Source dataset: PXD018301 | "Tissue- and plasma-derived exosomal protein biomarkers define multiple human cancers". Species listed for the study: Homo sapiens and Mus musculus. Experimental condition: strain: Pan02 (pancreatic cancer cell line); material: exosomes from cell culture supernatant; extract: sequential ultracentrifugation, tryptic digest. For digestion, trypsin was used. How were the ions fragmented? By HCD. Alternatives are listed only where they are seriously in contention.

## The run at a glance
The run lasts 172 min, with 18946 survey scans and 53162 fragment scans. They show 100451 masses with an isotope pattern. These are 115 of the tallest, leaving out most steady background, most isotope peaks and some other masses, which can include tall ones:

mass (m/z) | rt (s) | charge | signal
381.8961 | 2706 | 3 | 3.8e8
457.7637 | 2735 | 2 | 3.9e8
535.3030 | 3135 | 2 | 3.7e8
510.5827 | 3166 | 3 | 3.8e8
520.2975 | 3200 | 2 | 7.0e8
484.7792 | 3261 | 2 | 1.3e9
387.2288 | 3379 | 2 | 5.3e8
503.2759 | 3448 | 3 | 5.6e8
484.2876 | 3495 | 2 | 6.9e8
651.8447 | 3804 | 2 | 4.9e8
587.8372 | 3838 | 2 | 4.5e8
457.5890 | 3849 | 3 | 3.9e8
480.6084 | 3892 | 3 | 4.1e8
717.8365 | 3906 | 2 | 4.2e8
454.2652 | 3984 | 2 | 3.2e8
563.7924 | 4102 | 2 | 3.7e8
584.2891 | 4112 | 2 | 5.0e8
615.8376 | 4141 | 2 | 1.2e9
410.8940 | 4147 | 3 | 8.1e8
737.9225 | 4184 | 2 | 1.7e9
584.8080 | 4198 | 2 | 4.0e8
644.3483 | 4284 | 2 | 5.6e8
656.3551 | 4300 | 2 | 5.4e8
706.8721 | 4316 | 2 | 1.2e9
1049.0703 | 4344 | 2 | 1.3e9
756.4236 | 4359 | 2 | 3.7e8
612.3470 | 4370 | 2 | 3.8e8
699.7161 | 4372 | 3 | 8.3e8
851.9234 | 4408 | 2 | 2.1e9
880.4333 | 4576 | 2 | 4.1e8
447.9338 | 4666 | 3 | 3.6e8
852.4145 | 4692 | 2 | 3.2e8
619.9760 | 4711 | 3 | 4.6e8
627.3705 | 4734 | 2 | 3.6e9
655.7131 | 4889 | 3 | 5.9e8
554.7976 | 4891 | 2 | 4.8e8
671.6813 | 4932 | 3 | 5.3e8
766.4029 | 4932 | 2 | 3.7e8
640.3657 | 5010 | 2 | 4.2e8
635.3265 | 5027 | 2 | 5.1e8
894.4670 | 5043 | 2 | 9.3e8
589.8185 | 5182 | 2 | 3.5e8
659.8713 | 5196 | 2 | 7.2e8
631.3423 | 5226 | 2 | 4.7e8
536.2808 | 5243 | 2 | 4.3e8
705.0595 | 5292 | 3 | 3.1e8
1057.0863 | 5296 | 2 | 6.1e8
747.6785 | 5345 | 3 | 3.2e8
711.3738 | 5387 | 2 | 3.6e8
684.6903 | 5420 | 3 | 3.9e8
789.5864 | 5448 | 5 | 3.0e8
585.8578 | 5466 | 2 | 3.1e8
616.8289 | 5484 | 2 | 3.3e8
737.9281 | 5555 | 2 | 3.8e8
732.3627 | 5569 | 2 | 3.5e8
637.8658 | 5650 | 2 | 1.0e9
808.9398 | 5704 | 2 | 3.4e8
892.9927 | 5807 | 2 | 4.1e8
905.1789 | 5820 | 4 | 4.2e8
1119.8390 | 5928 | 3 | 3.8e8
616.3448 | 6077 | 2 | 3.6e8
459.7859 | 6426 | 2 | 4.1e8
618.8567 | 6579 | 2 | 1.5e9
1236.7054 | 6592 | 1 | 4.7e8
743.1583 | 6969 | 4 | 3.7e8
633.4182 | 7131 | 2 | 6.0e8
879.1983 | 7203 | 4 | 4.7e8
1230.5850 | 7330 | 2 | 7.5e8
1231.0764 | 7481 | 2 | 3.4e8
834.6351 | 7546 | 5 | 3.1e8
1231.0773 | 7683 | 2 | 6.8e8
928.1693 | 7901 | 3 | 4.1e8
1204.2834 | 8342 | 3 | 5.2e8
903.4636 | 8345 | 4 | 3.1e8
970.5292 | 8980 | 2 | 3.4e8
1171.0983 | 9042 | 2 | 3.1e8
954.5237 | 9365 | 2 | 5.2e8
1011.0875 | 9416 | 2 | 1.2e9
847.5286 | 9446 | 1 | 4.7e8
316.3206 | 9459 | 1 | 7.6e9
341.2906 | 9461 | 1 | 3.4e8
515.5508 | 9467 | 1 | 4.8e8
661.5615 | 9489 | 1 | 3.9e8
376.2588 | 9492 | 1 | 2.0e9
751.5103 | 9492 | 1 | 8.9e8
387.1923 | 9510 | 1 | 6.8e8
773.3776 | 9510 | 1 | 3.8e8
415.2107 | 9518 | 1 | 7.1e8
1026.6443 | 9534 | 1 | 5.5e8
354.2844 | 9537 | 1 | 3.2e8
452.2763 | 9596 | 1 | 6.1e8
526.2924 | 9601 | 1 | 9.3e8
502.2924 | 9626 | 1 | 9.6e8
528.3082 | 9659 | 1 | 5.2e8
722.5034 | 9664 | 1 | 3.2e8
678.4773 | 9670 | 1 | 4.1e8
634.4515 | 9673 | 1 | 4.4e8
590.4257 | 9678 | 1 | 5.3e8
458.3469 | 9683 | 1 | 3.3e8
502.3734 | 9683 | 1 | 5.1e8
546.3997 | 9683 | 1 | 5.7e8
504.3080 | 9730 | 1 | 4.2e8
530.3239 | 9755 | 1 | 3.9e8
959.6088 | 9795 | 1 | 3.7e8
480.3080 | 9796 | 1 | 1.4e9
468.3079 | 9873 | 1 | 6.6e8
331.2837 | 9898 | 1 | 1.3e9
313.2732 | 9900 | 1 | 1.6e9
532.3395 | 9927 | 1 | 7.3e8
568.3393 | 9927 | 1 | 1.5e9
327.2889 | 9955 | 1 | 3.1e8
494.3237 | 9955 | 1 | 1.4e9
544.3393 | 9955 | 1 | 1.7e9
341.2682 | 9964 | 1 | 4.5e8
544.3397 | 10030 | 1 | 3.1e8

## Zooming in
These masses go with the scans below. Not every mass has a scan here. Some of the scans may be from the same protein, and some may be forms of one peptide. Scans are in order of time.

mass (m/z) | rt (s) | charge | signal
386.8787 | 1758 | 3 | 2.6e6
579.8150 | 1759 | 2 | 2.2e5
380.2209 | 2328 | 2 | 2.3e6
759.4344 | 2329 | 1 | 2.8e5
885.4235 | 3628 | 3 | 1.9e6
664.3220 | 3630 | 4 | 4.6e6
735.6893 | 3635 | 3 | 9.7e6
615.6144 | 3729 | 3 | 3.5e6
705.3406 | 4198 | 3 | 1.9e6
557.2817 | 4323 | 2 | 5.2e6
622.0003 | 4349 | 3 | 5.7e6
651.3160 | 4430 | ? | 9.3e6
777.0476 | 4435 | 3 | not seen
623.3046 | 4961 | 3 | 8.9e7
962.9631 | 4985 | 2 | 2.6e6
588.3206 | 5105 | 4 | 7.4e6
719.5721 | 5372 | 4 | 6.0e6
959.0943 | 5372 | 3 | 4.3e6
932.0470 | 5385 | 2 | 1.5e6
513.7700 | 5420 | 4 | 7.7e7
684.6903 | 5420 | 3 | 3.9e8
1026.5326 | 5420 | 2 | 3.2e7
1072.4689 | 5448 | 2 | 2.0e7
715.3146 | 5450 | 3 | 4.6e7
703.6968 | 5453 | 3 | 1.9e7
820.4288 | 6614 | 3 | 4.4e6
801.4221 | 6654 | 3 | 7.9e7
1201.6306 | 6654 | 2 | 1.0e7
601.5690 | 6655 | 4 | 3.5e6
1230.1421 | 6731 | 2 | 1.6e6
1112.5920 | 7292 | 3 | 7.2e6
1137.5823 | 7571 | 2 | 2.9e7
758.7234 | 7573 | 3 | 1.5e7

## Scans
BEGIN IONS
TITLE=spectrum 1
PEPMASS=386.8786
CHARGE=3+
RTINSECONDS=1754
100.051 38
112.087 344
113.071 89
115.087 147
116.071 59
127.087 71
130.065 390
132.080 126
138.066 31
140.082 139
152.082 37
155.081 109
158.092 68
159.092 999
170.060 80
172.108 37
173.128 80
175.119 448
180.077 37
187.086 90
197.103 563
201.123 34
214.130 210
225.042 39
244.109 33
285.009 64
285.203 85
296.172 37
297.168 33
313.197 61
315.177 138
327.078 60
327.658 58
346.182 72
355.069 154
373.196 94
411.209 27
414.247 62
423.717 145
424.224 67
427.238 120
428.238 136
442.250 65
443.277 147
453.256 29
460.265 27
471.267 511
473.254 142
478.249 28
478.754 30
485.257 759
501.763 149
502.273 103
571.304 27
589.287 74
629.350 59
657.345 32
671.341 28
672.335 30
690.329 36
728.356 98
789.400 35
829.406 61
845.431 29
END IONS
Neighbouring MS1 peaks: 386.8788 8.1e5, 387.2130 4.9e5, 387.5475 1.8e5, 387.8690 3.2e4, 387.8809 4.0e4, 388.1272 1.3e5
Suggested sequence: GRVTGWGNRR
Assignment confidence: 0.99
Alternative assignments: none
Fragment annotation: 175.119 (y(1)) | 373.196 (y(6)^2) | 423.717 (y(7)^2) | 473.254 (y(8)^2) | 214.130 (b(2)) | 313.197 (b(3)) | 414.247 (b(4)) | 471.267 (b(5)) | 657.345 (b(6)) | 158.092 (y(1)-NH3) | 428.238 (y(3)-NH3) | 485.257 (y(4)-NH3) | 671.341 (y(5)-NH3) | 728.356 (y(6)-NH3) | 829.406 (y(7)-NH3) | 197.103 (b(2)-NH3) | 296.172 (b(3)-NH3) | 453.256 (b(5)-H2O) | 285.203 (a(3)) | 629.350 (a(6)) | 173.128 (internal-VT-CO) | 201.123 (internal-VT) | 244.109 (internal-GW) | 112.087 (imm(R-NH3)) | 159.092 (imm(W))

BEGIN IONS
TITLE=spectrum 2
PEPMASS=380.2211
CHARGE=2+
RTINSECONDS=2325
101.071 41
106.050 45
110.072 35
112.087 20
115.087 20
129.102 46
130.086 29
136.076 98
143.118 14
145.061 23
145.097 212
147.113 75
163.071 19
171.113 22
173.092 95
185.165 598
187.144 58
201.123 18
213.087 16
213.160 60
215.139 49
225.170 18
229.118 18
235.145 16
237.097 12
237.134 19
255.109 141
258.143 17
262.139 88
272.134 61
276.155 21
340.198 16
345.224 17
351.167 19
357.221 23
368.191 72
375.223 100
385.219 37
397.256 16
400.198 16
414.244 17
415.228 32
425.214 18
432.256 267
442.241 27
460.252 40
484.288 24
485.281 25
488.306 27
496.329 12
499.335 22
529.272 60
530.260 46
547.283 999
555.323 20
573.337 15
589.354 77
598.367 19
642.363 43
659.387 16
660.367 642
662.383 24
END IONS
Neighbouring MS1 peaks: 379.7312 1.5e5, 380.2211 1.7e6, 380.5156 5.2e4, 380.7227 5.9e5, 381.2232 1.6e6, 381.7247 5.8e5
Suggested sequence: VIDRLGS
Assignment confidence: 0.99
Alternative assignments: none
Fragment annotation: 106.050 (y(1)) | 163.071 (y(2)) | 276.155 (y(3)) | 432.256 (y(4)) | 547.283 (y(5)) | 660.367 (y(6)) | 213.160 (b(2)) | 484.288 (b(4)) | 145.061 (y(2)-H2O) | 258.143 (y(3)-H2O) | 414.244 (y(4)-H2O) | 415.228 (y(4)-NH3) | 529.272 (y(5)-H2O) | 530.260 (y(5)-NH3) | 185.165 (a(2)) | 143.118 (internal-LG-CO) | 171.113 (internal-LG) | 201.123 (internal-ID-CO) | 229.118 (internal-ID) | 272.134 (internal-DR) | 385.219 (internal-IDR) | 442.241 (internal-DRLG) | 112.087 (imm(R-NH3))

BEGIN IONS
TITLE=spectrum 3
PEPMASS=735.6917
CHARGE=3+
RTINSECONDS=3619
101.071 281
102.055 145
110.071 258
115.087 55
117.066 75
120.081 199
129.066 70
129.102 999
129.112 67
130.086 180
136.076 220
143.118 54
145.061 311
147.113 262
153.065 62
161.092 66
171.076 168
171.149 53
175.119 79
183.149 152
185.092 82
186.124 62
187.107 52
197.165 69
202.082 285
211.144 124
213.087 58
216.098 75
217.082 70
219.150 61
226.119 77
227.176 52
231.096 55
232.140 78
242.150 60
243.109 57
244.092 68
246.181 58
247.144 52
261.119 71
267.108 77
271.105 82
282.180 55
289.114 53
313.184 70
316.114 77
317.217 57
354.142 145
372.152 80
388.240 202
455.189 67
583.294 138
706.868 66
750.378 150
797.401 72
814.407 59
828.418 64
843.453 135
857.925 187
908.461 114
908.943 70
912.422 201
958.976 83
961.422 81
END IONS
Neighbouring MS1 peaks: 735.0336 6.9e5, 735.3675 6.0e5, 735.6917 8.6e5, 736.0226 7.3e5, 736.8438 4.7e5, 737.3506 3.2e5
Suggested sequence: SGGSTTSQSPLLETC(+57.02)VPDRGR
Assignment confidence: 0.99
Alternative assignments: none
Fragment annotation: 175.119 (y(1)) | 232.140 (y(2)) | 388.240 (y(3)) | 706.868 (y(12)^2) | 750.378 (y(13)^2) | 814.407 (y(14)^2) | 857.925 (y(15)^2) | 908.461 (y(16)^2) | 958.976 (y(17)^2) | 145.061 (b(2)) | 202.082 (b(3)) | 289.114 (b(4)) | 583.294 (y(5)-NH3) | 271.105 (b(4)-H2O) | 372.152 (b(5)-H2O) | 117.066 (a(2)) | 261.119 (a(4)) | 101.071 (imm(Q)) | 102.055 (imm(E))

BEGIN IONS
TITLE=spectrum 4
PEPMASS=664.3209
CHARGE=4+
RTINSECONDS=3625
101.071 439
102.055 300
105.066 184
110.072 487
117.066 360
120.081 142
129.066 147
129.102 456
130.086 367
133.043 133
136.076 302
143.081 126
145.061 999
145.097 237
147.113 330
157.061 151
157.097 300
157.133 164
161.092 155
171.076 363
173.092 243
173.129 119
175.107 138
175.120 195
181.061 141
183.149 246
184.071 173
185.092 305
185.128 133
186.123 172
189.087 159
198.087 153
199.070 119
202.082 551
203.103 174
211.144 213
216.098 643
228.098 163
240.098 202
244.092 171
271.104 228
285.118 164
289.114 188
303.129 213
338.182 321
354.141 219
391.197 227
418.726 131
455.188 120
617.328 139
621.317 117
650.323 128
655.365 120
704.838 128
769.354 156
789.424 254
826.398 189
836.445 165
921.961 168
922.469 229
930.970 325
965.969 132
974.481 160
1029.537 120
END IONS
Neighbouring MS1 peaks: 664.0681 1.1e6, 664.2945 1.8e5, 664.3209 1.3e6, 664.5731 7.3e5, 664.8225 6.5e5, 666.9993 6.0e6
Suggested sequence: SGGSTTSQSPLLETC(+57.02)VPDRGREYR selected as M+1
Assignment confidence: 0.90
Alternative assignments: none
Fragment annotation: 175.120 (y(1)) | 338.182 (y(2)) | 836.445 (y(6)) | 418.726 (y(6)^2) | 704.838 (y(11)^2) | 769.354 (y(12)^2) | 930.970 (y(15)^2) | 974.481 (y(16)^2) | 145.061 (b(2)) | 202.082 (b(3)) | 289.114 (b(4)) | 921.961 (y(15)-H2O^2) | 965.969 (y(16)-NH3^2) | 184.071 (b(3)-H2O) | 271.104 (b(4)-H2O) | 117.066 (a(2)) | 285.118 (internal-SQS-H2O) | 303.129 (internal-SQS) | 101.071 (imm(Q)) | 102.055 (imm(E)) | 133.043 (imm(C(cam))) | 136.076 (imm(Y)) | 922.469 (y(15)-H2O^2+i)

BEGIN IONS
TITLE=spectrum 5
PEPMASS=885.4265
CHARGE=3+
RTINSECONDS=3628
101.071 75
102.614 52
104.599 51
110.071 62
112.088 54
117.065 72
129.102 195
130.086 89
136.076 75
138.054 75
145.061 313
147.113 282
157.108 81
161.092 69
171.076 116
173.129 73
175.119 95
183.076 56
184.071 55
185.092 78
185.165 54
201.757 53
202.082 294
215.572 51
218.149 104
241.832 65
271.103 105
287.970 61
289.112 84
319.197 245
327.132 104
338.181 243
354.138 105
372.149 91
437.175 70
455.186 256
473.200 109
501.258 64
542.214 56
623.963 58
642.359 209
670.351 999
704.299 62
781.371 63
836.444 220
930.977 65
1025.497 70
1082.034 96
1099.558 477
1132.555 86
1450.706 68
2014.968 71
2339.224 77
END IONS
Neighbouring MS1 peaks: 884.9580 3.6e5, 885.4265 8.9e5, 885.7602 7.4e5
Suggested sequence: SGGSTTSQSPLLETC(+57.02)VPDRGREYR selected as M+1
Assignment confidence: 0.90
Alternative assignments: none
Fragment annotation: 175.119 (y(1)) | 338.181 (y(2)) | 836.444 (y(6)) | 930.977 (y(15)^2) | 1082.034 (y(18)^2) | 1132.555 (y(19)^2) | 145.061 (b(2)) | 202.082 (b(3)) | 289.112 (b(4)) | 157.108 (y(1)-H2O) | 184.071 (b(3)-H2O) | 271.103 (b(4)-H2O) | 372.149 (b(5)-H2O) | 473.200 (b(6)-H2O) | 117.065 (a(2)) | 101.071 (imm(Q)) | 112.088 (imm(R-NH3)) | 136.076 (imm(Y))

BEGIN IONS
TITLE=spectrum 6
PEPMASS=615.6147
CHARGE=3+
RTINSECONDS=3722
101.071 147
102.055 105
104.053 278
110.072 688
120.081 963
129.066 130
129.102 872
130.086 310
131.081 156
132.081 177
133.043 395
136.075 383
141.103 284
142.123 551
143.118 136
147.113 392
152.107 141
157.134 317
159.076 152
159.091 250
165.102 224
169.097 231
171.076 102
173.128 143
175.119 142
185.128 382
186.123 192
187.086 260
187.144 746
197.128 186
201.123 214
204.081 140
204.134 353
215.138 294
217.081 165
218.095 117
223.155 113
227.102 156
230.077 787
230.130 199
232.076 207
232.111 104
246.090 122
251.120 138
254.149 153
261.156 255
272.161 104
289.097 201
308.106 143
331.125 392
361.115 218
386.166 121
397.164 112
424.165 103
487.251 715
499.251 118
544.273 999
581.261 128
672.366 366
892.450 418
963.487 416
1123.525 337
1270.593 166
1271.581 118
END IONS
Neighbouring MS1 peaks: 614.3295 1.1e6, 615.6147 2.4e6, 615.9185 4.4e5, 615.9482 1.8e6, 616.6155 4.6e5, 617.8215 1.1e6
Suggested sequence: ITDNMFC(+57.02)AGYK(+57.02)PGEGK
Assignment confidence: 0.45
Alternative assignments: ITDNMFC(+57.02)AGYKPGE(+57.02)GK (prob. 0.30)
Localization is not certain.
Fragment annotation (top candidate): 147.113 (y(1)) | 204.134 (y(2)) | 487.251 (y(5)) | 672.366 (y(6)) | 892.450 (y(8)) | 963.487 (y(9)) | 1123.525 (y(10)) | 1270.593 (y(11)) | 215.138 (b(2)) | 129.102 (y(1)-H2O) | 130.086 (y(1)-NH3) | 186.123 (y(2)-H2O) | 187.086 (y(4)-NH3^2) | 197.128 (b(2)-H2O) | 187.144 (a(2)) | 289.097 (internal-C(+57.02)AG) | 331.125 (internal-TDN) | 361.115 (internal-DNM) | 102.055 (imm(E)) | 104.053 (imm(M)) | 120.081 (imm(F)) | 133.043 (imm(C(cam))) | 136.075 (imm(Y))

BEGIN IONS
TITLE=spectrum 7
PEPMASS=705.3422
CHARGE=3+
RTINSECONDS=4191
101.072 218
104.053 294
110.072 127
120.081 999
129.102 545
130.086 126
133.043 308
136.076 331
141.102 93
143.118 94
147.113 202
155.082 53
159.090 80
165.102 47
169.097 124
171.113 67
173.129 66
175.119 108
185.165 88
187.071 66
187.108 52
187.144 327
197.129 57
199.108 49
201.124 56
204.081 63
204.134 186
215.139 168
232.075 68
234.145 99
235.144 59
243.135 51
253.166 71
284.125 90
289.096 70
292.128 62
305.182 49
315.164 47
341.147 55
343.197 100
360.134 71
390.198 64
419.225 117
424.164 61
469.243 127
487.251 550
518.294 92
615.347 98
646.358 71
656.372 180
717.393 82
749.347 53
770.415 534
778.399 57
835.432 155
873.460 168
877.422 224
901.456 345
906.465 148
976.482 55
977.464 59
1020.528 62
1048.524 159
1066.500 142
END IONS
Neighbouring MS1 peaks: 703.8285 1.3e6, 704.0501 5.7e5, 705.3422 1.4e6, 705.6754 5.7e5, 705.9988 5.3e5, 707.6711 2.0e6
Suggested sequence: (+57.02)-IRITDNMFC(+57.02)AGYKPGEGK
Assignment confidence: 0.65
Alternative assignments: IRITD(+57.02)NMFC(+57.02)AGYKPGEGK (prob. 0.20)
Localization is not certain.
Fragment annotation (top candidate): 147.113 (y(1)) | 204.134 (y(2)) | 390.198 (y(4)) | 487.251 (y(5)) | 615.347 (y(6)) | 835.432 (y(8)) | 906.465 (y(9)) | 1066.500 (y(10)) | 171.113 (b(1)) | 656.372 (b(5)) | 770.415 (b(6)) | 901.456 (b(7)) | 1048.524 (b(8)) | 129.102 (y(1)-H2O) | 130.086 (y(1)-NH3) | 187.108 (y(2)-NH3) | 315.164 (y(3)-H2O) | 469.243 (y(5)-H2O) | 143.118 (a(1)) | 873.460 (a(7)) | 1020.528 (a(8)) | 155.082 (internal-PG) | 187.071 (internal-GE) | 187.144 (internal-IT-CO) | 197.129 (internal-IT-H2O) | 204.081 (internal-C(+57.02)A-CO) | 215.139 (internal-IT) | 232.075 (internal-C(+57.02)A) | 284.125 (internal-PGE) | 289.096 (internal-C(+57.02)AG) | 292.128 (internal-AGY) | 341.147 (internal-PGEG) | 104.053 (imm(M)) | 120.081 (imm(F)) | 133.043 (imm(C(cam))) | 136.076 (imm(Y))

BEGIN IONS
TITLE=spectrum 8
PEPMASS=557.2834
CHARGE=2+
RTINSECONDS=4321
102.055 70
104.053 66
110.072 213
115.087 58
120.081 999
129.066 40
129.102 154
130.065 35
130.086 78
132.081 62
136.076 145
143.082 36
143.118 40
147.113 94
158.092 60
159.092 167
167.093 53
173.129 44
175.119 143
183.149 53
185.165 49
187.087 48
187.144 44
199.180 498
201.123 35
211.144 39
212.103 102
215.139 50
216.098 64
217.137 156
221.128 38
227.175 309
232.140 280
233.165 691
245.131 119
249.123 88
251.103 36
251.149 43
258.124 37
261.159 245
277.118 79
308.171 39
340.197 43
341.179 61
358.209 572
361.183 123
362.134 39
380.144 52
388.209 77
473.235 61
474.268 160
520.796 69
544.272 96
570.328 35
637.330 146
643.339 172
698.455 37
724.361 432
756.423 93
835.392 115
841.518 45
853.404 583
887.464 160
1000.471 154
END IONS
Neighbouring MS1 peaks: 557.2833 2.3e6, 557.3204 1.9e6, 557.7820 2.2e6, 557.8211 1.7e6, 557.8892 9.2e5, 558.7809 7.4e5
Suggested sequence: LFESYIEGR
Assignment confidence: 0.99
Alternative assignments: none
Fragment annotation: 175.119 (y(1)) | 232.140 (y(2)) | 361.183 (y(3)) | 474.268 (y(4)) | 637.330 (y(5)) | 724.361 (y(6)) | 853.404 (y(7)) | 1000.471 (y(8)) | 261.159 (b(2)) | 158.092 (y(1)-NH3) | 835.392 (y(7)-H2O) | 233.165 (a(2)) | 249.123 (internal-FE-CO) | 251.103 (internal-SY) | 277.118 (internal-FE) | 362.134 (internal-ESY-H2O) | 380.144 (internal-ESY) | 102.055 (imm(E)) | 120.081 (imm(F)) | 136.076 (imm(Y))

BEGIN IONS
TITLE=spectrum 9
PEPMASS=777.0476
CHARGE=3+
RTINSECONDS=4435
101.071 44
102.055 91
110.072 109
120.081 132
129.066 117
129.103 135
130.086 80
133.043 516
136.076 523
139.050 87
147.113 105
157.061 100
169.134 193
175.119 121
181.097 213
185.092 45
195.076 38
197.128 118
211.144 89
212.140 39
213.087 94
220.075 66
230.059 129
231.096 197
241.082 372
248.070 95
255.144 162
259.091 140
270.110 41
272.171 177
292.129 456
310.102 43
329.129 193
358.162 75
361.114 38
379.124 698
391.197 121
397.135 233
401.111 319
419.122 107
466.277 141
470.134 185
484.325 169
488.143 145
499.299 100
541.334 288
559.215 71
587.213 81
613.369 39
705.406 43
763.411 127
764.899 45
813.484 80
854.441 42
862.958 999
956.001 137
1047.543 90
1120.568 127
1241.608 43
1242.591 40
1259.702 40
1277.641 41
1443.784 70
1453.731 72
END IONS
Suggested sequence: EEC(+57.02)SVPVC(+57.02)GQDRVTVEVIPR
Assignment confidence: 0.90
Alternative assignments: none
Fragment annotation: 175.119 (y(1)) | 272.171 (y(2)) | 484.325 (y(4)) | 613.369 (y(5)) | 813.484 (y(7)) | 764.899 (y(13)^2) | 862.958 (y(15)^2) | 956.001 (y(17)^2) | 259.091 (b(2)) | 419.122 (b(3)) | 255.144 (y(2)-NH3) | 854.441 (y(15)-NH3^2) | 241.082 (b(2)-H2O) | 401.111 (b(3)-H2O) | 488.143 (b(4)-H2O) | 587.213 (b(5)-H2O) | 102.055 (a(1)) | 231.096 (a(2)) | 101.071 (imm(Q)) | 133.043 (imm(C(cam)))

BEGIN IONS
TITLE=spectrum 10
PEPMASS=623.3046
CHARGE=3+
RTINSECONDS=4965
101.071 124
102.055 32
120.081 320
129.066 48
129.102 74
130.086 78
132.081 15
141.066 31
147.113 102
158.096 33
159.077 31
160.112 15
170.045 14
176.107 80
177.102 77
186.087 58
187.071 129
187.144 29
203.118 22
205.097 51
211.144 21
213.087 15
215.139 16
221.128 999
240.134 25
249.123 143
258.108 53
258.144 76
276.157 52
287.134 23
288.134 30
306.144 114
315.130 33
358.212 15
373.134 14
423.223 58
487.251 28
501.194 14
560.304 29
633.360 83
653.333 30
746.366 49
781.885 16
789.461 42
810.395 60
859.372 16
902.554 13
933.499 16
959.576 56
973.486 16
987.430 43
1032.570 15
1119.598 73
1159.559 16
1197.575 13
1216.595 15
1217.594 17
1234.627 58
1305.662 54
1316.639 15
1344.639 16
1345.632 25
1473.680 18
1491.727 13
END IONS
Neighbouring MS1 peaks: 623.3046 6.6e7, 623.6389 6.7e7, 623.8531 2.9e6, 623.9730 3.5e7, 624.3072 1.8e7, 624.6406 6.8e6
Suggested sequence: TFGAGEADC(+57.02)GLRPLFEK
Assignment confidence: 0.99
Alternative assignments: none
Fragment annotation: 147.113 (y(1)) | 276.157 (y(2)) | 423.223 (y(3)) | 633.360 (y(5)) | 789.461 (y(6)) | 902.554 (y(7)) | 959.576 (y(8)) | 1119.598 (y(9)) | 560.304 (y(9)^2) | 1234.627 (y(10)) | 1305.662 (y(11)) | 653.333 (y(11)^2) | 1491.727 (y(13)) | 746.366 (y(13)^2) | 781.885 (y(14)^2) | 810.395 (y(15)^2) | 249.123 (b(2)) | 306.144 (b(3)) | 129.102 (y(1)-H2O) | 130.086 (y(1)-NH3) | 258.144 (y(2)-H2O) | 1217.594 (y(10)-NH3) | 288.134 (b(3)-H2O) | 221.128 (a(2)) | 101.071 (internal-GA-CO) | 129.066 (internal-GA) | 159.077 (internal-GE-CO) | 177.102 (internal-FG-CO) | 186.087 (internal-GAG) | 187.071 (internal-GE) | 205.097 (internal-FG) | 211.144 (internal-PL) | 258.108 (internal-AGE) | 315.130 (internal-GAGE) | 358.212 (internal-PLF) | 373.134 (internal-GEAD) | 102.055 (imm(E)) | 120.081 (imm(F))

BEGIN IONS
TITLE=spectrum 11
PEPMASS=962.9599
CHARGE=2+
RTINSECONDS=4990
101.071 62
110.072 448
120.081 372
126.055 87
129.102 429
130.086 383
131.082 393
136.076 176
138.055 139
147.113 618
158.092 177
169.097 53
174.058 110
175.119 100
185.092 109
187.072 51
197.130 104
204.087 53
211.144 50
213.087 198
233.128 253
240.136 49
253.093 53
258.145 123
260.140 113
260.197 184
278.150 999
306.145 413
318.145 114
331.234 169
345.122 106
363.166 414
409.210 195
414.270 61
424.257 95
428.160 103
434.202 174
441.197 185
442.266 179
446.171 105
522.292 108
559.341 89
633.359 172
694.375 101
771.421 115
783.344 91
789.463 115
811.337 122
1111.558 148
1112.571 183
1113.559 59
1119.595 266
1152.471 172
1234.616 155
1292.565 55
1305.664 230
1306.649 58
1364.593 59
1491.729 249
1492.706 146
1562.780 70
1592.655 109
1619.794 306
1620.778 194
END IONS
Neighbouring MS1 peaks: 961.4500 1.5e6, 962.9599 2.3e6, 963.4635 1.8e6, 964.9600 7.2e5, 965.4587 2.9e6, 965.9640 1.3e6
Against scan 10, the neutral mass is about 57.01 Da heavier. Shared peaks include that scan's y(1), y(5), y(6), y(9), y(10), y(11) and y(13). Shifted by that mass: that scan's b(2) to 306.145, b(3) to 363.166.
Suggested sequence: (+57.02)-TFGAGEADC(+57.02)GLRPLFEK
Assignment confidence: 0.70
Alternative assignments: none
Fragment annotation: 147.113 (y(1)) | 633.359 (y(5)) | 789.463 (y(6)) | 1119.595 (y(9)) | 1234.616 (y(10)) | 1305.664 (y(11)) | 1491.729 (y(13)) | 1562.780 (y(14)) | 1619.794 (y(15)) | 306.145 (b(2)) | 363.166 (b(3)) | 434.202 (b(4)) | 1292.565 (b(12)) | 129.102 (y(1)-H2O) | 130.086 (y(1)-NH3) | 258.145 (y(2)-H2O) | 131.082 (a(1)) | 278.150 (a(2)) | 187.072 (internal-GE) | 211.144 (internal-PL) | 446.171 (internal-DC(+57.02)GL) | 120.081 (imm(F))

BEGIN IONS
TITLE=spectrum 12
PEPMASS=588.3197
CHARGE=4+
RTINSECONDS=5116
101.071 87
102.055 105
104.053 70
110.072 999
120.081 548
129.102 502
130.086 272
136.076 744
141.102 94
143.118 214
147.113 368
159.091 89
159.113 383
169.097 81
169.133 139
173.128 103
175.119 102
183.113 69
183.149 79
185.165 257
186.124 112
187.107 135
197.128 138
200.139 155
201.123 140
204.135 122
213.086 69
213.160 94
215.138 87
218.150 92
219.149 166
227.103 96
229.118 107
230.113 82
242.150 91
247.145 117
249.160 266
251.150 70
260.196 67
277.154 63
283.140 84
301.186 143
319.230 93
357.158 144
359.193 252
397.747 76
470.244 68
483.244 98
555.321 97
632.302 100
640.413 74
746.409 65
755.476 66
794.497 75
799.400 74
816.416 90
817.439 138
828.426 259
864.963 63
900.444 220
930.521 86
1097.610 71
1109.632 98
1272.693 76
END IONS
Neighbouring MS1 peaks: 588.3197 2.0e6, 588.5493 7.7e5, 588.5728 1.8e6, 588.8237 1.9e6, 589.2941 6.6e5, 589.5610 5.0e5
Suggested sequence: (+57.02)-LKRPIELSDYIHPVC(+57.02)LPDK
Assignment confidence: 0.15
Alternative assignments: LK(+57.02)RPIELSDYIHPVC(+57.02)LPDK (prob. 0.10); LKRPIE(+57.02)LSDYIHPVC(+57.02)LPDK (prob. 0.05)
Localization is not certain.
Fragment annotation (top candidate): 147.113 (y(1)) | 359.193 (y(3)) | 632.302 (y(5)) | 828.426 (y(7)) | 483.244 (y(8)^2) | 794.497 (b(6)) | 397.747 (b(6)^2) | 1109.632 (b(9)) | 555.321 (b(9)^2) | 1272.693 (b(10)) | 129.102 (y(1)-H2O) | 130.086 (y(1)-NH3) | 141.102 (b(2)-H2O^2) | 219.149 (b(3)-H2O^2) | 143.118 (a(1)) | 357.158 (internal-PVC(+57.02)) | 470.244 (internal-PVC(+57.02)L) | 102.055 (imm(E)) | 110.072 (imm(H)) | 136.076 (imm(Y))

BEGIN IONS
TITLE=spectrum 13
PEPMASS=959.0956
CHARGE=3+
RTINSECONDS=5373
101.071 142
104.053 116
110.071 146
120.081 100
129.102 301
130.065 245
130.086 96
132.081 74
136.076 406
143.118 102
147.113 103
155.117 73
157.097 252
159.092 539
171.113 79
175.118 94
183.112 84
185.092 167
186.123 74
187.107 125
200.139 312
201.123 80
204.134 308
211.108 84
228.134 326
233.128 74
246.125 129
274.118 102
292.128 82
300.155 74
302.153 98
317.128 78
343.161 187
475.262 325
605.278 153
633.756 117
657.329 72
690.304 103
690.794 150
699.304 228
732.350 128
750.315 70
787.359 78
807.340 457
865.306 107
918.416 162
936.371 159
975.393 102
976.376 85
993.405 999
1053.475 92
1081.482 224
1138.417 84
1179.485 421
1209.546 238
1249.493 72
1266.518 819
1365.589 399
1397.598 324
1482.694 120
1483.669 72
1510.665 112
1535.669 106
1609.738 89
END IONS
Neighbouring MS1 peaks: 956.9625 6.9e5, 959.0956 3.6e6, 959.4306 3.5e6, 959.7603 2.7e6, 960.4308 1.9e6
Suggested sequence: SPYNNRWYQMGIVSWGEGC(+57.02)DRDGK
Assignment confidence: 0.99
Alternative assignments: none
Fragment annotation: 147.113 (y(1)) | 204.134 (y(2)) | 475.262 (y(4)) | 750.315 (y(6)) | 807.340 (y(7)) | 936.371 (y(8)) | 993.405 (y(9)) | 1179.485 (y(10)) | 1266.518 (y(11)) | 633.756 (y(11)^2) | 1365.589 (y(12)) | 1535.669 (y(14)) | 185.092 (b(2)) | 732.350 (b(6)) | 918.416 (b(7)) | 1081.482 (b(8)) | 1209.546 (b(9)) | 605.278 (b(9)^2) | 1397.598 (b(11)) | 699.304 (b(11)^2) | 1510.665 (b(12)) | 1609.738 (b(13)) | 129.102 (y(1)-H2O) | 130.086 (y(1)-NH3) | 186.123 (y(2)-H2O) | 187.107 (y(2)-NH3) | 975.393 (y(9)-H2O) | 976.376 (y(9)-NH3) | 1249.493 (y(11)-NH3) | 690.304 (b(11)-H2O^2) | 690.794 (b(11)-NH3^2) | 157.097 (a(2)) | 1482.694 (a(12)) | 143.118 (internal-GI-CO) | 171.113 (internal-GI) | 246.125 (internal-SW-CO) | 274.118 (internal-SW) | 292.128 (internal-YQ) | 302.153 (internal-MGI) | 317.128 (internal-QMG) | 101.071 (imm(Q)) | 104.053 (imm(M)) | 136.076 (imm(Y)) | 159.092 (imm(W))

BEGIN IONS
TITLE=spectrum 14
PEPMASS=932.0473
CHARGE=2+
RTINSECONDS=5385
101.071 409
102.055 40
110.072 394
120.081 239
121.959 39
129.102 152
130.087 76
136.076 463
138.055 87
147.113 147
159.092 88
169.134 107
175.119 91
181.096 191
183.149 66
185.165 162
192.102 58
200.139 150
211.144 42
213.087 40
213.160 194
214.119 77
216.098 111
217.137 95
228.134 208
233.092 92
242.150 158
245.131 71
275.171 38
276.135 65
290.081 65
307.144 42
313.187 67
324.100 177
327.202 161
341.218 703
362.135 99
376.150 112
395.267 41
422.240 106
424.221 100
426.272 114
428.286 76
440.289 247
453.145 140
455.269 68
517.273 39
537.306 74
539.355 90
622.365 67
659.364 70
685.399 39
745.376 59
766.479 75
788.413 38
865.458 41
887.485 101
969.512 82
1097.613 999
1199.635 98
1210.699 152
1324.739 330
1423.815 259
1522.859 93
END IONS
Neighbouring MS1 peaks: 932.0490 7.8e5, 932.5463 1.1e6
Suggested sequence: VLQVVNLPLVERPVC(+57.02)K
Assignment confidence: 0.75
Alternative assignments: VLQVVNLPIVERPVC(+57.02)K (prob. 0.25)
These differ only by I and L, which have the same mass.
Fragment annotation (top candidate): 147.113 (y(1)) | 307.144 (y(2)) | 659.364 (y(5)) | 788.413 (y(6)) | 887.485 (y(7)) | 1097.613 (y(9)) | 1210.699 (y(10)) | 1324.739 (y(11)) | 1423.815 (y(12)) | 213.160 (b(2)) | 341.218 (b(3)) | 440.289 (b(4)) | 539.355 (b(5)) | 766.479 (b(7)) | 129.102 (y(1)-H2O) | 130.087 (y(1)-NH3) | 185.165 (a(2)) | 183.149 (internal-LP-CO) | 200.139 (internal-QV-CO) | 211.144 (internal-LP) | 214.119 (internal-VN) | 228.134 (internal-QV) | 242.150 (internal-LQ) | 313.187 (internal-VVN) | 327.202 (internal-QVV) | 426.272 (internal-VVNL) | 101.071 (imm(Q)) | 102.055 (imm(E))

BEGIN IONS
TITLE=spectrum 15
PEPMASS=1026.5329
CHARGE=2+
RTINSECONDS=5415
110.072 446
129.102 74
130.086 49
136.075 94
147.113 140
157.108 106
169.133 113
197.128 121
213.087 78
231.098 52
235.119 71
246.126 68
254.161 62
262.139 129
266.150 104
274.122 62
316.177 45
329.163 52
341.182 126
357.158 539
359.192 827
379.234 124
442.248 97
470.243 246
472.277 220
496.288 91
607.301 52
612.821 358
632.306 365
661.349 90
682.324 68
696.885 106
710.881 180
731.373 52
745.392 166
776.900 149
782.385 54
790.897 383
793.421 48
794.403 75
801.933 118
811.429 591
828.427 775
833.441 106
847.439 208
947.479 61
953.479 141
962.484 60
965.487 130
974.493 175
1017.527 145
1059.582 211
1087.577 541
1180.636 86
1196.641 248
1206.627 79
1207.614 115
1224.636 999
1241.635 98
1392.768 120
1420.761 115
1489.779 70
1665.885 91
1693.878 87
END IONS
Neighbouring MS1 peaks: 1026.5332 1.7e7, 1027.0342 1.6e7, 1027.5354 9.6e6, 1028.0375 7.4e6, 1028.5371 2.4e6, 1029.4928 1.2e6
Suggested sequence: RPIELSDYIHPVC(+57.02)LPDK
Assignment confidence: 0.99
Alternative assignments: none
Fragment annotation: 147.113 (y(1)) | 262.139 (y(2)) | 359.192 (y(3)) | 472.277 (y(4)) | 632.306 (y(5)) | 731.373 (y(6)) | 828.427 (y(7)) | 965.487 (y(8)) | 1241.635 (y(10)) | 254.161 (b(2)) | 496.288 (b(4)) | 811.429 (b(7)) | 974.493 (b(8)) | 1087.577 (b(9)) | 1224.636 (b(10)) | 612.821 (b(10)^2) | 661.349 (b(11)^2) | 1420.761 (b(12)) | 710.881 (b(12)^2) | 790.897 (b(13)^2) | 1693.878 (b(14)) | 847.439 (b(14)^2) | 953.479 (b(16)^2) | 129.102 (y(1)-H2O) | 130.086 (y(1)-NH3) | 341.182 (y(3)-H2O) | 947.479 (y(8)-H2O) | 793.421 (b(7)-H2O) | 794.403 (b(7)-NH3) | 1206.627 (b(10)-H2O) | 1207.614 (b(10)-NH3) | 782.385 (b(13)-NH3^2) | 1059.582 (a(9)) | 1196.641 (a(10)) | 1392.768 (a(12)) | 1665.885 (a(14)) | 1017.527 (prec-H2O^2) | 169.133 (internal-PV-CO) | 197.128 (internal-PV) | 213.087 (internal-PD) | 235.119 (internal-HP) | 246.126 (internal-C(+57.02)L-CO) | 274.122 (internal-C(+57.02)L) | 357.158 (internal-PVC(+57.02)) | 470.243 (internal-PVC(+57.02)L) | 682.324 (internal-PVC(+57.02)LPD) | 110.072 (imm(H)) | 136.075 (imm(Y))

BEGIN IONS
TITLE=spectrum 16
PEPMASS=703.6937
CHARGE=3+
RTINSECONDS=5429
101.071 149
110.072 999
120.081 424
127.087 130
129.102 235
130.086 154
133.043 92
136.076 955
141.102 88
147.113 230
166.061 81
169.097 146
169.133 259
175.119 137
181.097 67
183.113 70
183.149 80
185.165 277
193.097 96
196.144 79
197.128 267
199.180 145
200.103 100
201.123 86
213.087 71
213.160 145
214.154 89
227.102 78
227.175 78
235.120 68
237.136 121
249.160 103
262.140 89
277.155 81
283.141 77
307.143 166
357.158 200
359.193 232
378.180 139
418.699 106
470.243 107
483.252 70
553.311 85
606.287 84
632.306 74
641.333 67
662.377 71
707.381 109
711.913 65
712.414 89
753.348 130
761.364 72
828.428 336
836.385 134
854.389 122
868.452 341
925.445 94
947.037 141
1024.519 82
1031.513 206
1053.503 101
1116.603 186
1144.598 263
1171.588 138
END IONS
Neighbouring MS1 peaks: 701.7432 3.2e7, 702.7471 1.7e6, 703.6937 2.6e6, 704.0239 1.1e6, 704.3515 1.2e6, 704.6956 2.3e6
Suggested sequence: (+57.02)-RPIELSDYIHPVC(+57.02)LPDK
Assignment confidence: 0.40
Alternative assignments: RPIE(+57.02)LSDYIHPVC(+57.02)LPDK (prob. 0.25)
Localization is not certain.
Fragment annotation (top candidate): 147.113 (y(1)) | 262.140 (y(2)) | 359.193 (y(3)) | 632.306 (y(5)) | 828.428 (y(7)) | 483.252 (y(8)^2) | 553.311 (b(4)) | 277.155 (b(4)^2) | 868.452 (b(7)) | 1031.513 (b(8)) | 1144.598 (b(9)) | 641.333 (b(10)^2) | 129.102 (y(1)-H2O) | 130.086 (y(1)-NH3) | 1116.603 (a(9)) | 169.133 (internal-PV-CO) | 183.113 (internal-LS-H2O) | 197.128 (internal-PV) | 201.123 (internal-LS) | 213.087 (internal-PD) | 235.120 (internal-HP) | 357.158 (internal-PVC(+57.02)) | 470.243 (internal-PVC(+57.02)L) | 110.072 (imm(H)) | 133.043 (imm(C(cam))) | 136.076 (imm(Y))

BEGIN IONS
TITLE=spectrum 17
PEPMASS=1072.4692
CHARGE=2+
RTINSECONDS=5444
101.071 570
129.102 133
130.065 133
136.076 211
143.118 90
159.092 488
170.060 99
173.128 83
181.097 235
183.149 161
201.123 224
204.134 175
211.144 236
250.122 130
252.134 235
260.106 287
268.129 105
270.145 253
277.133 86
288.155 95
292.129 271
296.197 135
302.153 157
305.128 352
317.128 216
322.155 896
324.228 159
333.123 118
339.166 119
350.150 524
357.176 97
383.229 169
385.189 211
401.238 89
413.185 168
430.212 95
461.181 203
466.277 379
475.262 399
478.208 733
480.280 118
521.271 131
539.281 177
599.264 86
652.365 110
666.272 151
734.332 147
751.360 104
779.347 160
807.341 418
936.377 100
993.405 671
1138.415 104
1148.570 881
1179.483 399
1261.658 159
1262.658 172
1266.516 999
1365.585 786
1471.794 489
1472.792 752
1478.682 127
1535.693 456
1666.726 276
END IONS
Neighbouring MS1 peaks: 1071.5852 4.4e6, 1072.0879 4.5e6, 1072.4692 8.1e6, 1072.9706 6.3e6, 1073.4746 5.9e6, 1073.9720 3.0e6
Relative to scan 13, the neutral mass is about 731.34 Da lighter. Recurring here: scan 13's y(4), y(7), y(8), y(9), y(10), y(11), y(12) and y(14). Shifted by that mass: that scan's b(8) to 350.150 (b(2) here), b(9) to 478.208 (b(3) here), b(11) to 666.272 (b(5) here).
Suggested sequence: WYQMGIVSWGEGC(+57.02)DRDGK
Assignment confidence: 0.99
Alternative assignments: none
Fragment annotation: 204.134 (y(2)) | 475.262 (y(4)) | 807.341 (y(7)) | 936.377 (y(8)) | 993.405 (y(9)) | 1179.483 (y(10)) | 1266.516 (y(11)) | 1365.585 (y(12)) | 1535.693 (y(14)) | 1666.726 (y(15)) | 350.150 (b(2)) | 478.208 (b(3)) | 666.272 (b(5)) | 779.347 (b(6)) | 129.102 (y(1)-H2O) | 461.181 (b(3)-NH3) | 322.155 (a(2)) | 751.360 (a(6)) | 260.106 (internal-QM) | 292.129 (internal-YQ) | 302.153 (internal-MGI) | 317.128 (internal-QMG) | 430.212 (internal-QMGI) | 101.071 (imm(Q)) | 136.076 (imm(Y)) | 159.092 (imm(W))

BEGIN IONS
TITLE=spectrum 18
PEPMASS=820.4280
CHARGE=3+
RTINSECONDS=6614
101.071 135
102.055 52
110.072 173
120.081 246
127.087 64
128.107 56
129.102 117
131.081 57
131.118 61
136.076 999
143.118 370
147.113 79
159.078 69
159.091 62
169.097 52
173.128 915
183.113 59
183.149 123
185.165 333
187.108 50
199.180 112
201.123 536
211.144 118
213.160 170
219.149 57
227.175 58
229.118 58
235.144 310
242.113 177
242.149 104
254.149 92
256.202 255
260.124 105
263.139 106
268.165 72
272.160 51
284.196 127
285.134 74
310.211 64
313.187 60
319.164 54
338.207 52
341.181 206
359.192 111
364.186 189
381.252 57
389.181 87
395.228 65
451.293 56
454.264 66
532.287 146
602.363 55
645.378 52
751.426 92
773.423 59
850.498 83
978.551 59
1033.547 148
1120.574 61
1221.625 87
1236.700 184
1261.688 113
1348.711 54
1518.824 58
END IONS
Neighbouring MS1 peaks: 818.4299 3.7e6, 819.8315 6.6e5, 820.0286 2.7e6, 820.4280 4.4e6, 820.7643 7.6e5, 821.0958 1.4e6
Suggested sequence: IVEGQDAEVGLSPWQVM(+57.02)LFRK
Assignment confidence: 0.40
Alternative assignments: none
Fragment annotation: 147.113 (y(1)) | 751.426 (y(5)) | 850.498 (y(6)) | 978.551 (y(7)) | 1261.688 (y(9)) | 1348.711 (y(10)) | 1518.824 (y(12)) | 213.160 (b(2)) | 129.102 (y(1)-H2O) | 185.165 (a(2)) | 101.071 (imm(Q)) | 102.055 (imm(E)) | 120.081 (imm(F)) | 159.091 (imm(W))

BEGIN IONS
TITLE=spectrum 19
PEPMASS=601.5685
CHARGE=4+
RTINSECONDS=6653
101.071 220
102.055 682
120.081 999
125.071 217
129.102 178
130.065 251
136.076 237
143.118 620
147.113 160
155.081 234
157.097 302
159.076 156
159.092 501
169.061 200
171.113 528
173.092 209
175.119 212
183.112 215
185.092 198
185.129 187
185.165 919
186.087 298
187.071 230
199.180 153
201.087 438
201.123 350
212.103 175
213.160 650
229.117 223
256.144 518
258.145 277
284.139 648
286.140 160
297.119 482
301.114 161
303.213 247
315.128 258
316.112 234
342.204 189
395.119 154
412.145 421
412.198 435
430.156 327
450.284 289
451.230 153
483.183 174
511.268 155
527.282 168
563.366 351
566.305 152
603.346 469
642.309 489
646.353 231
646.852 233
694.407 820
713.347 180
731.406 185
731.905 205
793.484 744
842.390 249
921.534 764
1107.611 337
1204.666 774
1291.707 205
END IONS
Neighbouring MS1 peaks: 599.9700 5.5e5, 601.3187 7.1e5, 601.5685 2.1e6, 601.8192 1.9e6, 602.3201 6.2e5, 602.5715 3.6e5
Suggested sequence: IVEGQDAEVGLSPWQVMLFRK selected as M+1
Assignment confidence: 0.99
Alternative assignments: none
Fragment annotation: 147.113 (y(1)) | 303.213 (y(2)) | 450.284 (y(3)) | 563.366 (y(4)) | 694.407 (y(5)) | 921.534 (y(7)) | 1107.611 (y(8)) | 1204.666 (y(9)) | 1291.707 (y(10)) | 646.353 (y(10)^2) | 731.406 (y(12)^2) | 213.160 (b(2)) | 342.204 (b(3)) | 527.282 (b(5)) | 642.309 (b(6)) | 713.347 (b(7)) | 842.390 (b(8)) | 129.102 (y(1)-H2O) | 185.165 (a(2)) | 143.118 (internal-GL-CO) | 157.097 (internal-VG) | 159.076 (internal-EG-CO) | 169.061 (internal-EG-H2O) | 171.113 (internal-GL) | 173.092 (internal-AE-CO) | 183.112 (internal-LS-H2O) | 185.092 (internal-SP) | 186.087 (internal-GQ) | 187.071 (internal-EG) | 201.087 (internal-AE) | 201.123 (internal-LS) | 229.117 (internal-VE) | 256.144 (internal-PW-CO) | 258.145 (internal-GLS) | 284.139 (internal-PW) | 286.140 (internal-VEG) | 297.119 (internal-EGQ-H2O) | 301.114 (internal-GQD) | 315.128 (internal-EGQ) | 316.112 (internal-DAE) | 412.198 (internal-PWQ) | 430.156 (internal-EGQD) | 511.268 (internal-PWQV) | 101.071 (imm(Q)) | 102.055 (imm(E)) | 120.081 (imm(F)) | 159.092 (imm(W)) | 646.852 (y(10)^2+i) | 731.905 (y(12)^2+i)

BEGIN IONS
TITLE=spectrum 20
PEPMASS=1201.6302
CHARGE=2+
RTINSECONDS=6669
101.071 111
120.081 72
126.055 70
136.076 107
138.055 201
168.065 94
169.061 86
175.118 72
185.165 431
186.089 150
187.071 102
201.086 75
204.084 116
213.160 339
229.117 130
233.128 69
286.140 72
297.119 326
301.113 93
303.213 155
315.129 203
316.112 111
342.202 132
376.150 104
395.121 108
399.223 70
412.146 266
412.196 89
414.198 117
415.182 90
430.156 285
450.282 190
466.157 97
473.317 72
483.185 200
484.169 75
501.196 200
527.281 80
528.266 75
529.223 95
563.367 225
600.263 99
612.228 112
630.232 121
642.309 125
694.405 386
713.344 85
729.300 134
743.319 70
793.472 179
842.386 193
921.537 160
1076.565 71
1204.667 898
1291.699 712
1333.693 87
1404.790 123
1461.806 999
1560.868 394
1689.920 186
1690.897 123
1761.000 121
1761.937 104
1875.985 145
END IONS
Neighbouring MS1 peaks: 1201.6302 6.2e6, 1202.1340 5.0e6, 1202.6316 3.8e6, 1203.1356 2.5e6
Suggested sequence: IVEGQDAEVGLSPWQVMLFRK
Assignment confidence: 0.99
Alternative assignments: none
Fragment annotation: 303.213 (y(2)) | 450.282 (y(3)) | 563.367 (y(4)) | 694.405 (y(5)) | 793.472 (y(6)) | 921.537 (y(7)) | 1204.667 (y(9)) | 1291.699 (y(10)) | 1404.790 (y(11)) | 1461.806 (y(12)) | 1560.868 (y(13)) | 1689.920 (y(14)) | 1875.985 (y(16)) | 213.160 (b(2)) | 342.202 (b(3)) | 399.223 (b(4)) | 527.281 (b(5)) | 642.309 (b(6)) | 713.344 (b(7)) | 842.386 (b(8)) | 185.165 (a(2)) | 169.061 (internal-EG-H2O) | 186.089 (internal-GQ) | 187.071 (internal-EG) | 201.086 (internal-AE) | 229.117 (internal-VE) | 286.140 (internal-VEG) | 297.119 (internal-EGQ-H2O) | 301.113 (internal-GQD) | 315.129 (internal-EGQ) | 316.112 (internal-DAE) | 412.196 (internal-PWQ) | 414.198 (internal-VEGQ) | 415.182 (internal-DAEV) | 430.156 (internal-EGQD) | 101.071 (imm(Q)) | 120.081 (imm(F))

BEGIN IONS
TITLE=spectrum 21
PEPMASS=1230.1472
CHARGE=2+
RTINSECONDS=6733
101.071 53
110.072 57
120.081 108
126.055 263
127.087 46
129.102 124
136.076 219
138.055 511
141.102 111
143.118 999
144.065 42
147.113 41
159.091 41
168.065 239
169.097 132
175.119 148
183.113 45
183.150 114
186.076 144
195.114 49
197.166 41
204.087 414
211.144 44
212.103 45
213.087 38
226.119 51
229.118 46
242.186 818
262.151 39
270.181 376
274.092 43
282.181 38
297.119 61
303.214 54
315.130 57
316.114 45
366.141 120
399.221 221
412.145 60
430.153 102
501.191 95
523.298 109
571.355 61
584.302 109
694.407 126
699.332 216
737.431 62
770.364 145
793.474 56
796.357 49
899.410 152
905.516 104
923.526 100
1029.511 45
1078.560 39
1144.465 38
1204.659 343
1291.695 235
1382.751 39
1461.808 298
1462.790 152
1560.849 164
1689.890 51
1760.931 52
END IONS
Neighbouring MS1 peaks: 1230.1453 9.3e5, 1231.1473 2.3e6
Compared with scan 20, this peptide measures about 57.03 Da heavier. The peaks in common include scan 20's y(2), y(5), y(6), y(9), y(10), y(12), y(13) and y(14). Moved by the same mass: scan 20's b(5) to 584.302, b(6) to 699.332, b(7) to 770.364, b(8) to 899.410.
Suggested sequence: (+57.02)-IVEGQDAEVGLSPWQVMLFRK
Assignment confidence: 0.75
Alternative assignments: none
Fragment annotation: 147.113 (y(1)) | 303.214 (y(2)) | 694.407 (y(5)) | 793.474 (y(6)) | 1204.659 (y(9)) | 1291.695 (y(10)) | 1461.808 (y(12)) | 1560.849 (y(13)) | 1689.890 (y(14)) | 1760.931 (y(15)) | 270.181 (b(2)) | 399.221 (b(3)) | 584.302 (b(5)) | 699.332 (b(6)) | 770.364 (b(7)) | 899.410 (b(8)) | 129.102 (y(1)-H2O) | 143.118 (a(1)) | 242.186 (a(2)) | 229.118 (internal-VE) | 297.119 (internal-EGQ-H2O) | 315.130 (internal-EGQ) | 316.114 (internal-DAE) | 430.153 (internal-EGQD) | 101.071 (imm(Q)) | 120.081 (imm(F)) | 159.091 (imm(W))

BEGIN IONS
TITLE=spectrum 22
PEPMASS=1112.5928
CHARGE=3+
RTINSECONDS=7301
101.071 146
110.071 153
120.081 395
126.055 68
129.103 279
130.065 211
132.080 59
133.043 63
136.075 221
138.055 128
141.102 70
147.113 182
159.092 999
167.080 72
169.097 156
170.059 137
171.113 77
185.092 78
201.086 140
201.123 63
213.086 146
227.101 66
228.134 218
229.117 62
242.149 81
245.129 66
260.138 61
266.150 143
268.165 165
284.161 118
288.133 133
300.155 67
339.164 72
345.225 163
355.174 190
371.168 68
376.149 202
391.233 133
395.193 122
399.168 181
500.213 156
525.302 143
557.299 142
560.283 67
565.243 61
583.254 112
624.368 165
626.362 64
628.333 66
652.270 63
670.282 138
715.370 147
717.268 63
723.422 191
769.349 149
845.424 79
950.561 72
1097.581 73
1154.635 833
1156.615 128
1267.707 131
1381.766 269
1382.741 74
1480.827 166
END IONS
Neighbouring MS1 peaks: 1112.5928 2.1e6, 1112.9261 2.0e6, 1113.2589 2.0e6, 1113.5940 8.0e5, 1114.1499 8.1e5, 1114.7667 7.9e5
Suggested sequence: no reliable match

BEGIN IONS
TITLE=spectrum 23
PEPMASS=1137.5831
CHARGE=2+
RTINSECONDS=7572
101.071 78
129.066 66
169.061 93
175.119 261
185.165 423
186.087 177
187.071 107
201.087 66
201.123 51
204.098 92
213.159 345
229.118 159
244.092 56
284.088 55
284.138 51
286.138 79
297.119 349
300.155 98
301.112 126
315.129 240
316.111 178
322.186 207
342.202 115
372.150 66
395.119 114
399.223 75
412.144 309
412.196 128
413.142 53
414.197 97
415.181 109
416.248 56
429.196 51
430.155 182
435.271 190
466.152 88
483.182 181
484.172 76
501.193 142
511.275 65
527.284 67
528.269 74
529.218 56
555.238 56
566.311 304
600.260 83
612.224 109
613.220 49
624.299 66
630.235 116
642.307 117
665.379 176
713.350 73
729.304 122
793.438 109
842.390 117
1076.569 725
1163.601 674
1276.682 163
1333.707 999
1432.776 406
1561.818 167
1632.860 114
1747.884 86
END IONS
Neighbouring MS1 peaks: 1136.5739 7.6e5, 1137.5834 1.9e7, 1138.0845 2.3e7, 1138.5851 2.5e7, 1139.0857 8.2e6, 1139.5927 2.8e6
Against scan 20, this peptide measures about 128.09 Da lighter. Recurring here: scan 20's b(2), b(3), b(4), b(5), b(6), b(7) and b(8). Moved by the same mass: scan 20's y(2) to 175.119 (y(1) here), y(3) to 322.186 (y(2) here), y(4) to 435.271 (y(3) here), y(5) to 566.311 (y(4) here), y(6) to 665.379 (y(5) here).
Suggested sequence: IVEGQDAEVGLSPWQVMLFR
Assignment confidence: 0.99
Alternative assignments: none
Fragment annotation: 175.119 (y(1)) | 322.186 (y(2)) | 435.271 (y(3)) | 566.311 (y(4)) | 665.379 (y(5)) | 793.438 (y(6)) | 1076.569 (y(8)) | 1163.601 (y(9)) | 1276.682 (y(10)) | 1333.707 (y(11)) | 1432.776 (y(12)) | 1561.818 (y(13)) | 1632.860 (y(14)) | 1747.884 (y(15)) | 213.159 (b(2)) | 342.202 (b(3)) | 399.223 (b(4)) | 527.284 (b(5)) | 642.307 (b(6)) | 713.350 (b(7)) | 842.390 (b(8)) | 624.299 (b(6)-H2O) | 185.165 (a(2)) | 169.061 (internal-EG-H2O) | 186.087 (internal-GQ) | 187.071 (internal-EG) | 201.087 (internal-AE) | 201.123 (internal-LS) | 229.118 (internal-VE) | 244.092 (internal-QD) | 284.138 (internal-PW) | 286.138 (internal-VEG) | 297.119 (internal-EGQ-H2O) | 300.155 (internal-AEV) | 301.112 (internal-GQD) | 315.129 (internal-EGQ) | 316.111 (internal-DAE) | 372.150 (internal-GQDA) | 412.196 (internal-PWQ) | 414.197 (internal-VEGQ) | 415.181 (internal-DAEV) | 430.155 (internal-EGQD) | 101.071 (imm(Q))

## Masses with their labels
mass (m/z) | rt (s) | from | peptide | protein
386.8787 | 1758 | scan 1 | GRVTGWGNRR | F2 of Bos taurus, a contaminant
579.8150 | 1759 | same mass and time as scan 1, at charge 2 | GRVTGWGNRR | F2 of Bos taurus, a contaminant
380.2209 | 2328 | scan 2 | VIDRLGS | F2 of Bos taurus, a contaminant
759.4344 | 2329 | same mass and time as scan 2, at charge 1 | VIDRLGS | F2 of Bos taurus, a contaminant
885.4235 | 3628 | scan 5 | SGGSTTSQSPLLETC(+57.02)VPDRGREYR selected as M+1 | F2 of Bos taurus, a contaminant
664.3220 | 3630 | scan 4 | SGGSTTSQSPLLETC(+57.02)VPDRGREYR selected as M+1 | F2 of Bos taurus, a contaminant
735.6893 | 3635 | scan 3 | SGGSTTSQSPLLETC(+57.02)VPDRGR | F2 of Bos taurus, a contaminant
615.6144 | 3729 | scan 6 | ITDNMFC(+57.02)AGYK(+57.02)PGEGK (only a guess) | F2 of Bos taurus, a contaminant, if the peptide is right
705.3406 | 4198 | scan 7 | (+57.02)-IRITDNMFC(+57.02)AGYKPGEGK (site uncertain) | F2 of Bos taurus, a contaminant
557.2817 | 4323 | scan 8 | LFESYIEGR | F2 of Bos taurus, a contaminant
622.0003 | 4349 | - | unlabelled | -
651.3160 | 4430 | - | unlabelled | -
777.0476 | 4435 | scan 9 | EEC(+57.02)SVPVC(+57.02)GQDRVTVEVIPR | F2 of Bos taurus, a contaminant
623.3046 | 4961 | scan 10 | TFGAGEADC(+57.02)GLRPLFEK | F2 of Bos taurus, a contaminant
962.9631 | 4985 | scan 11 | (+57.02)-TFGAGEADC(+57.02)GLRPLFEK (uncertain) | F2 of Bos taurus, a contaminant, if the peptide is right
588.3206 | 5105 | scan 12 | (+57.02)-LKRPIELSDYIHPVC(+57.02)LPDK (only a guess) | F2 of Bos taurus, a contaminant, if the peptide is right
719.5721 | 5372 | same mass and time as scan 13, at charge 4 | SPYNNRWYQMGIVSWGEGC(+57.02)DRDGK | F2 of Bos taurus, a contaminant
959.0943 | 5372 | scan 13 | SPYNNRWYQMGIVSWGEGC(+57.02)DRDGK | F2 of Bos taurus, a contaminant
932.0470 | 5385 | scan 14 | VLQVVNLPLVERPVC(+57.02)K (I or L uncertain) | F2 of Bos taurus, a contaminant
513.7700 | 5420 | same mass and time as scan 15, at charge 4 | RPIELSDYIHPVC(+57.02)LPDK | F2 of Bos taurus, a contaminant
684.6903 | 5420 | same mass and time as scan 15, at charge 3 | RPIELSDYIHPVC(+57.02)LPDK | F2 of Bos taurus, a contaminant
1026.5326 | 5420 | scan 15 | RPIELSDYIHPVC(+57.02)LPDK | F2 of Bos taurus, a contaminant
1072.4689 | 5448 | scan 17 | WYQMGIVSWGEGC(+57.02)DRDGK | F2 of Bos taurus, a contaminant
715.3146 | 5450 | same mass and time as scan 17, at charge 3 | WYQMGIVSWGEGC(+57.02)DRDGK | F2 of Bos taurus, a contaminant
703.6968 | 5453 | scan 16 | (+57.02)-RPIELSDYIHPVC(+57.02)LPDK (only a guess) | F2 of Bos taurus, a contaminant, if the peptide is right
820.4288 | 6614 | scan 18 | IVEGQDAEVGLSPWQVM(+57.02)LFRK (only a guess) | F2 of Bos taurus, a contaminant, if the peptide is right
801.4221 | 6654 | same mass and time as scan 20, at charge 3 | IVEGQDAEVGLSPWQVMLFRK | F2 of Bos taurus, a contaminant
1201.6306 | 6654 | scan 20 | IVEGQDAEVGLSPWQVMLFRK | F2 of Bos taurus, a contaminant
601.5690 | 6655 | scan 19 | IVEGQDAEVGLSPWQVMLFRK selected as M+1 | F2 of Bos taurus, a contaminant
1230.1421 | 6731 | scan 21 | (+57.02)-IVEGQDAEVGLSPWQVMLFRK (uncertain) | F2 of Bos taurus, a contaminant, if the peptide is right
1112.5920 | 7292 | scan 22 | unlabelled | -
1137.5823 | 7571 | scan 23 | IVEGQDAEVGLSPWQVMLFR | F2 of Bos taurus, a contaminant
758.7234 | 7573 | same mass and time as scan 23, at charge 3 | IVEGQDAEVGLSPWQVMLFR | F2 of Bos taurus, a contaminant

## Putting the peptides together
- Scans 1, 2, 3, 4, 5, 7, 8, 9, 10, 13, 14, 15, 17, 19, 20 and 23: 14 peptides of Prothrombin (F2, P00735, Bos taurus), a common contaminant. These scans cover residues 180-223, 331-347, 358-387, 473-489, 502-511, 525-540, 545-562, 579-602 and 619-625 of its 625 residues. Scans 6, 11, 12, 16, 18 and 21 may belong here too.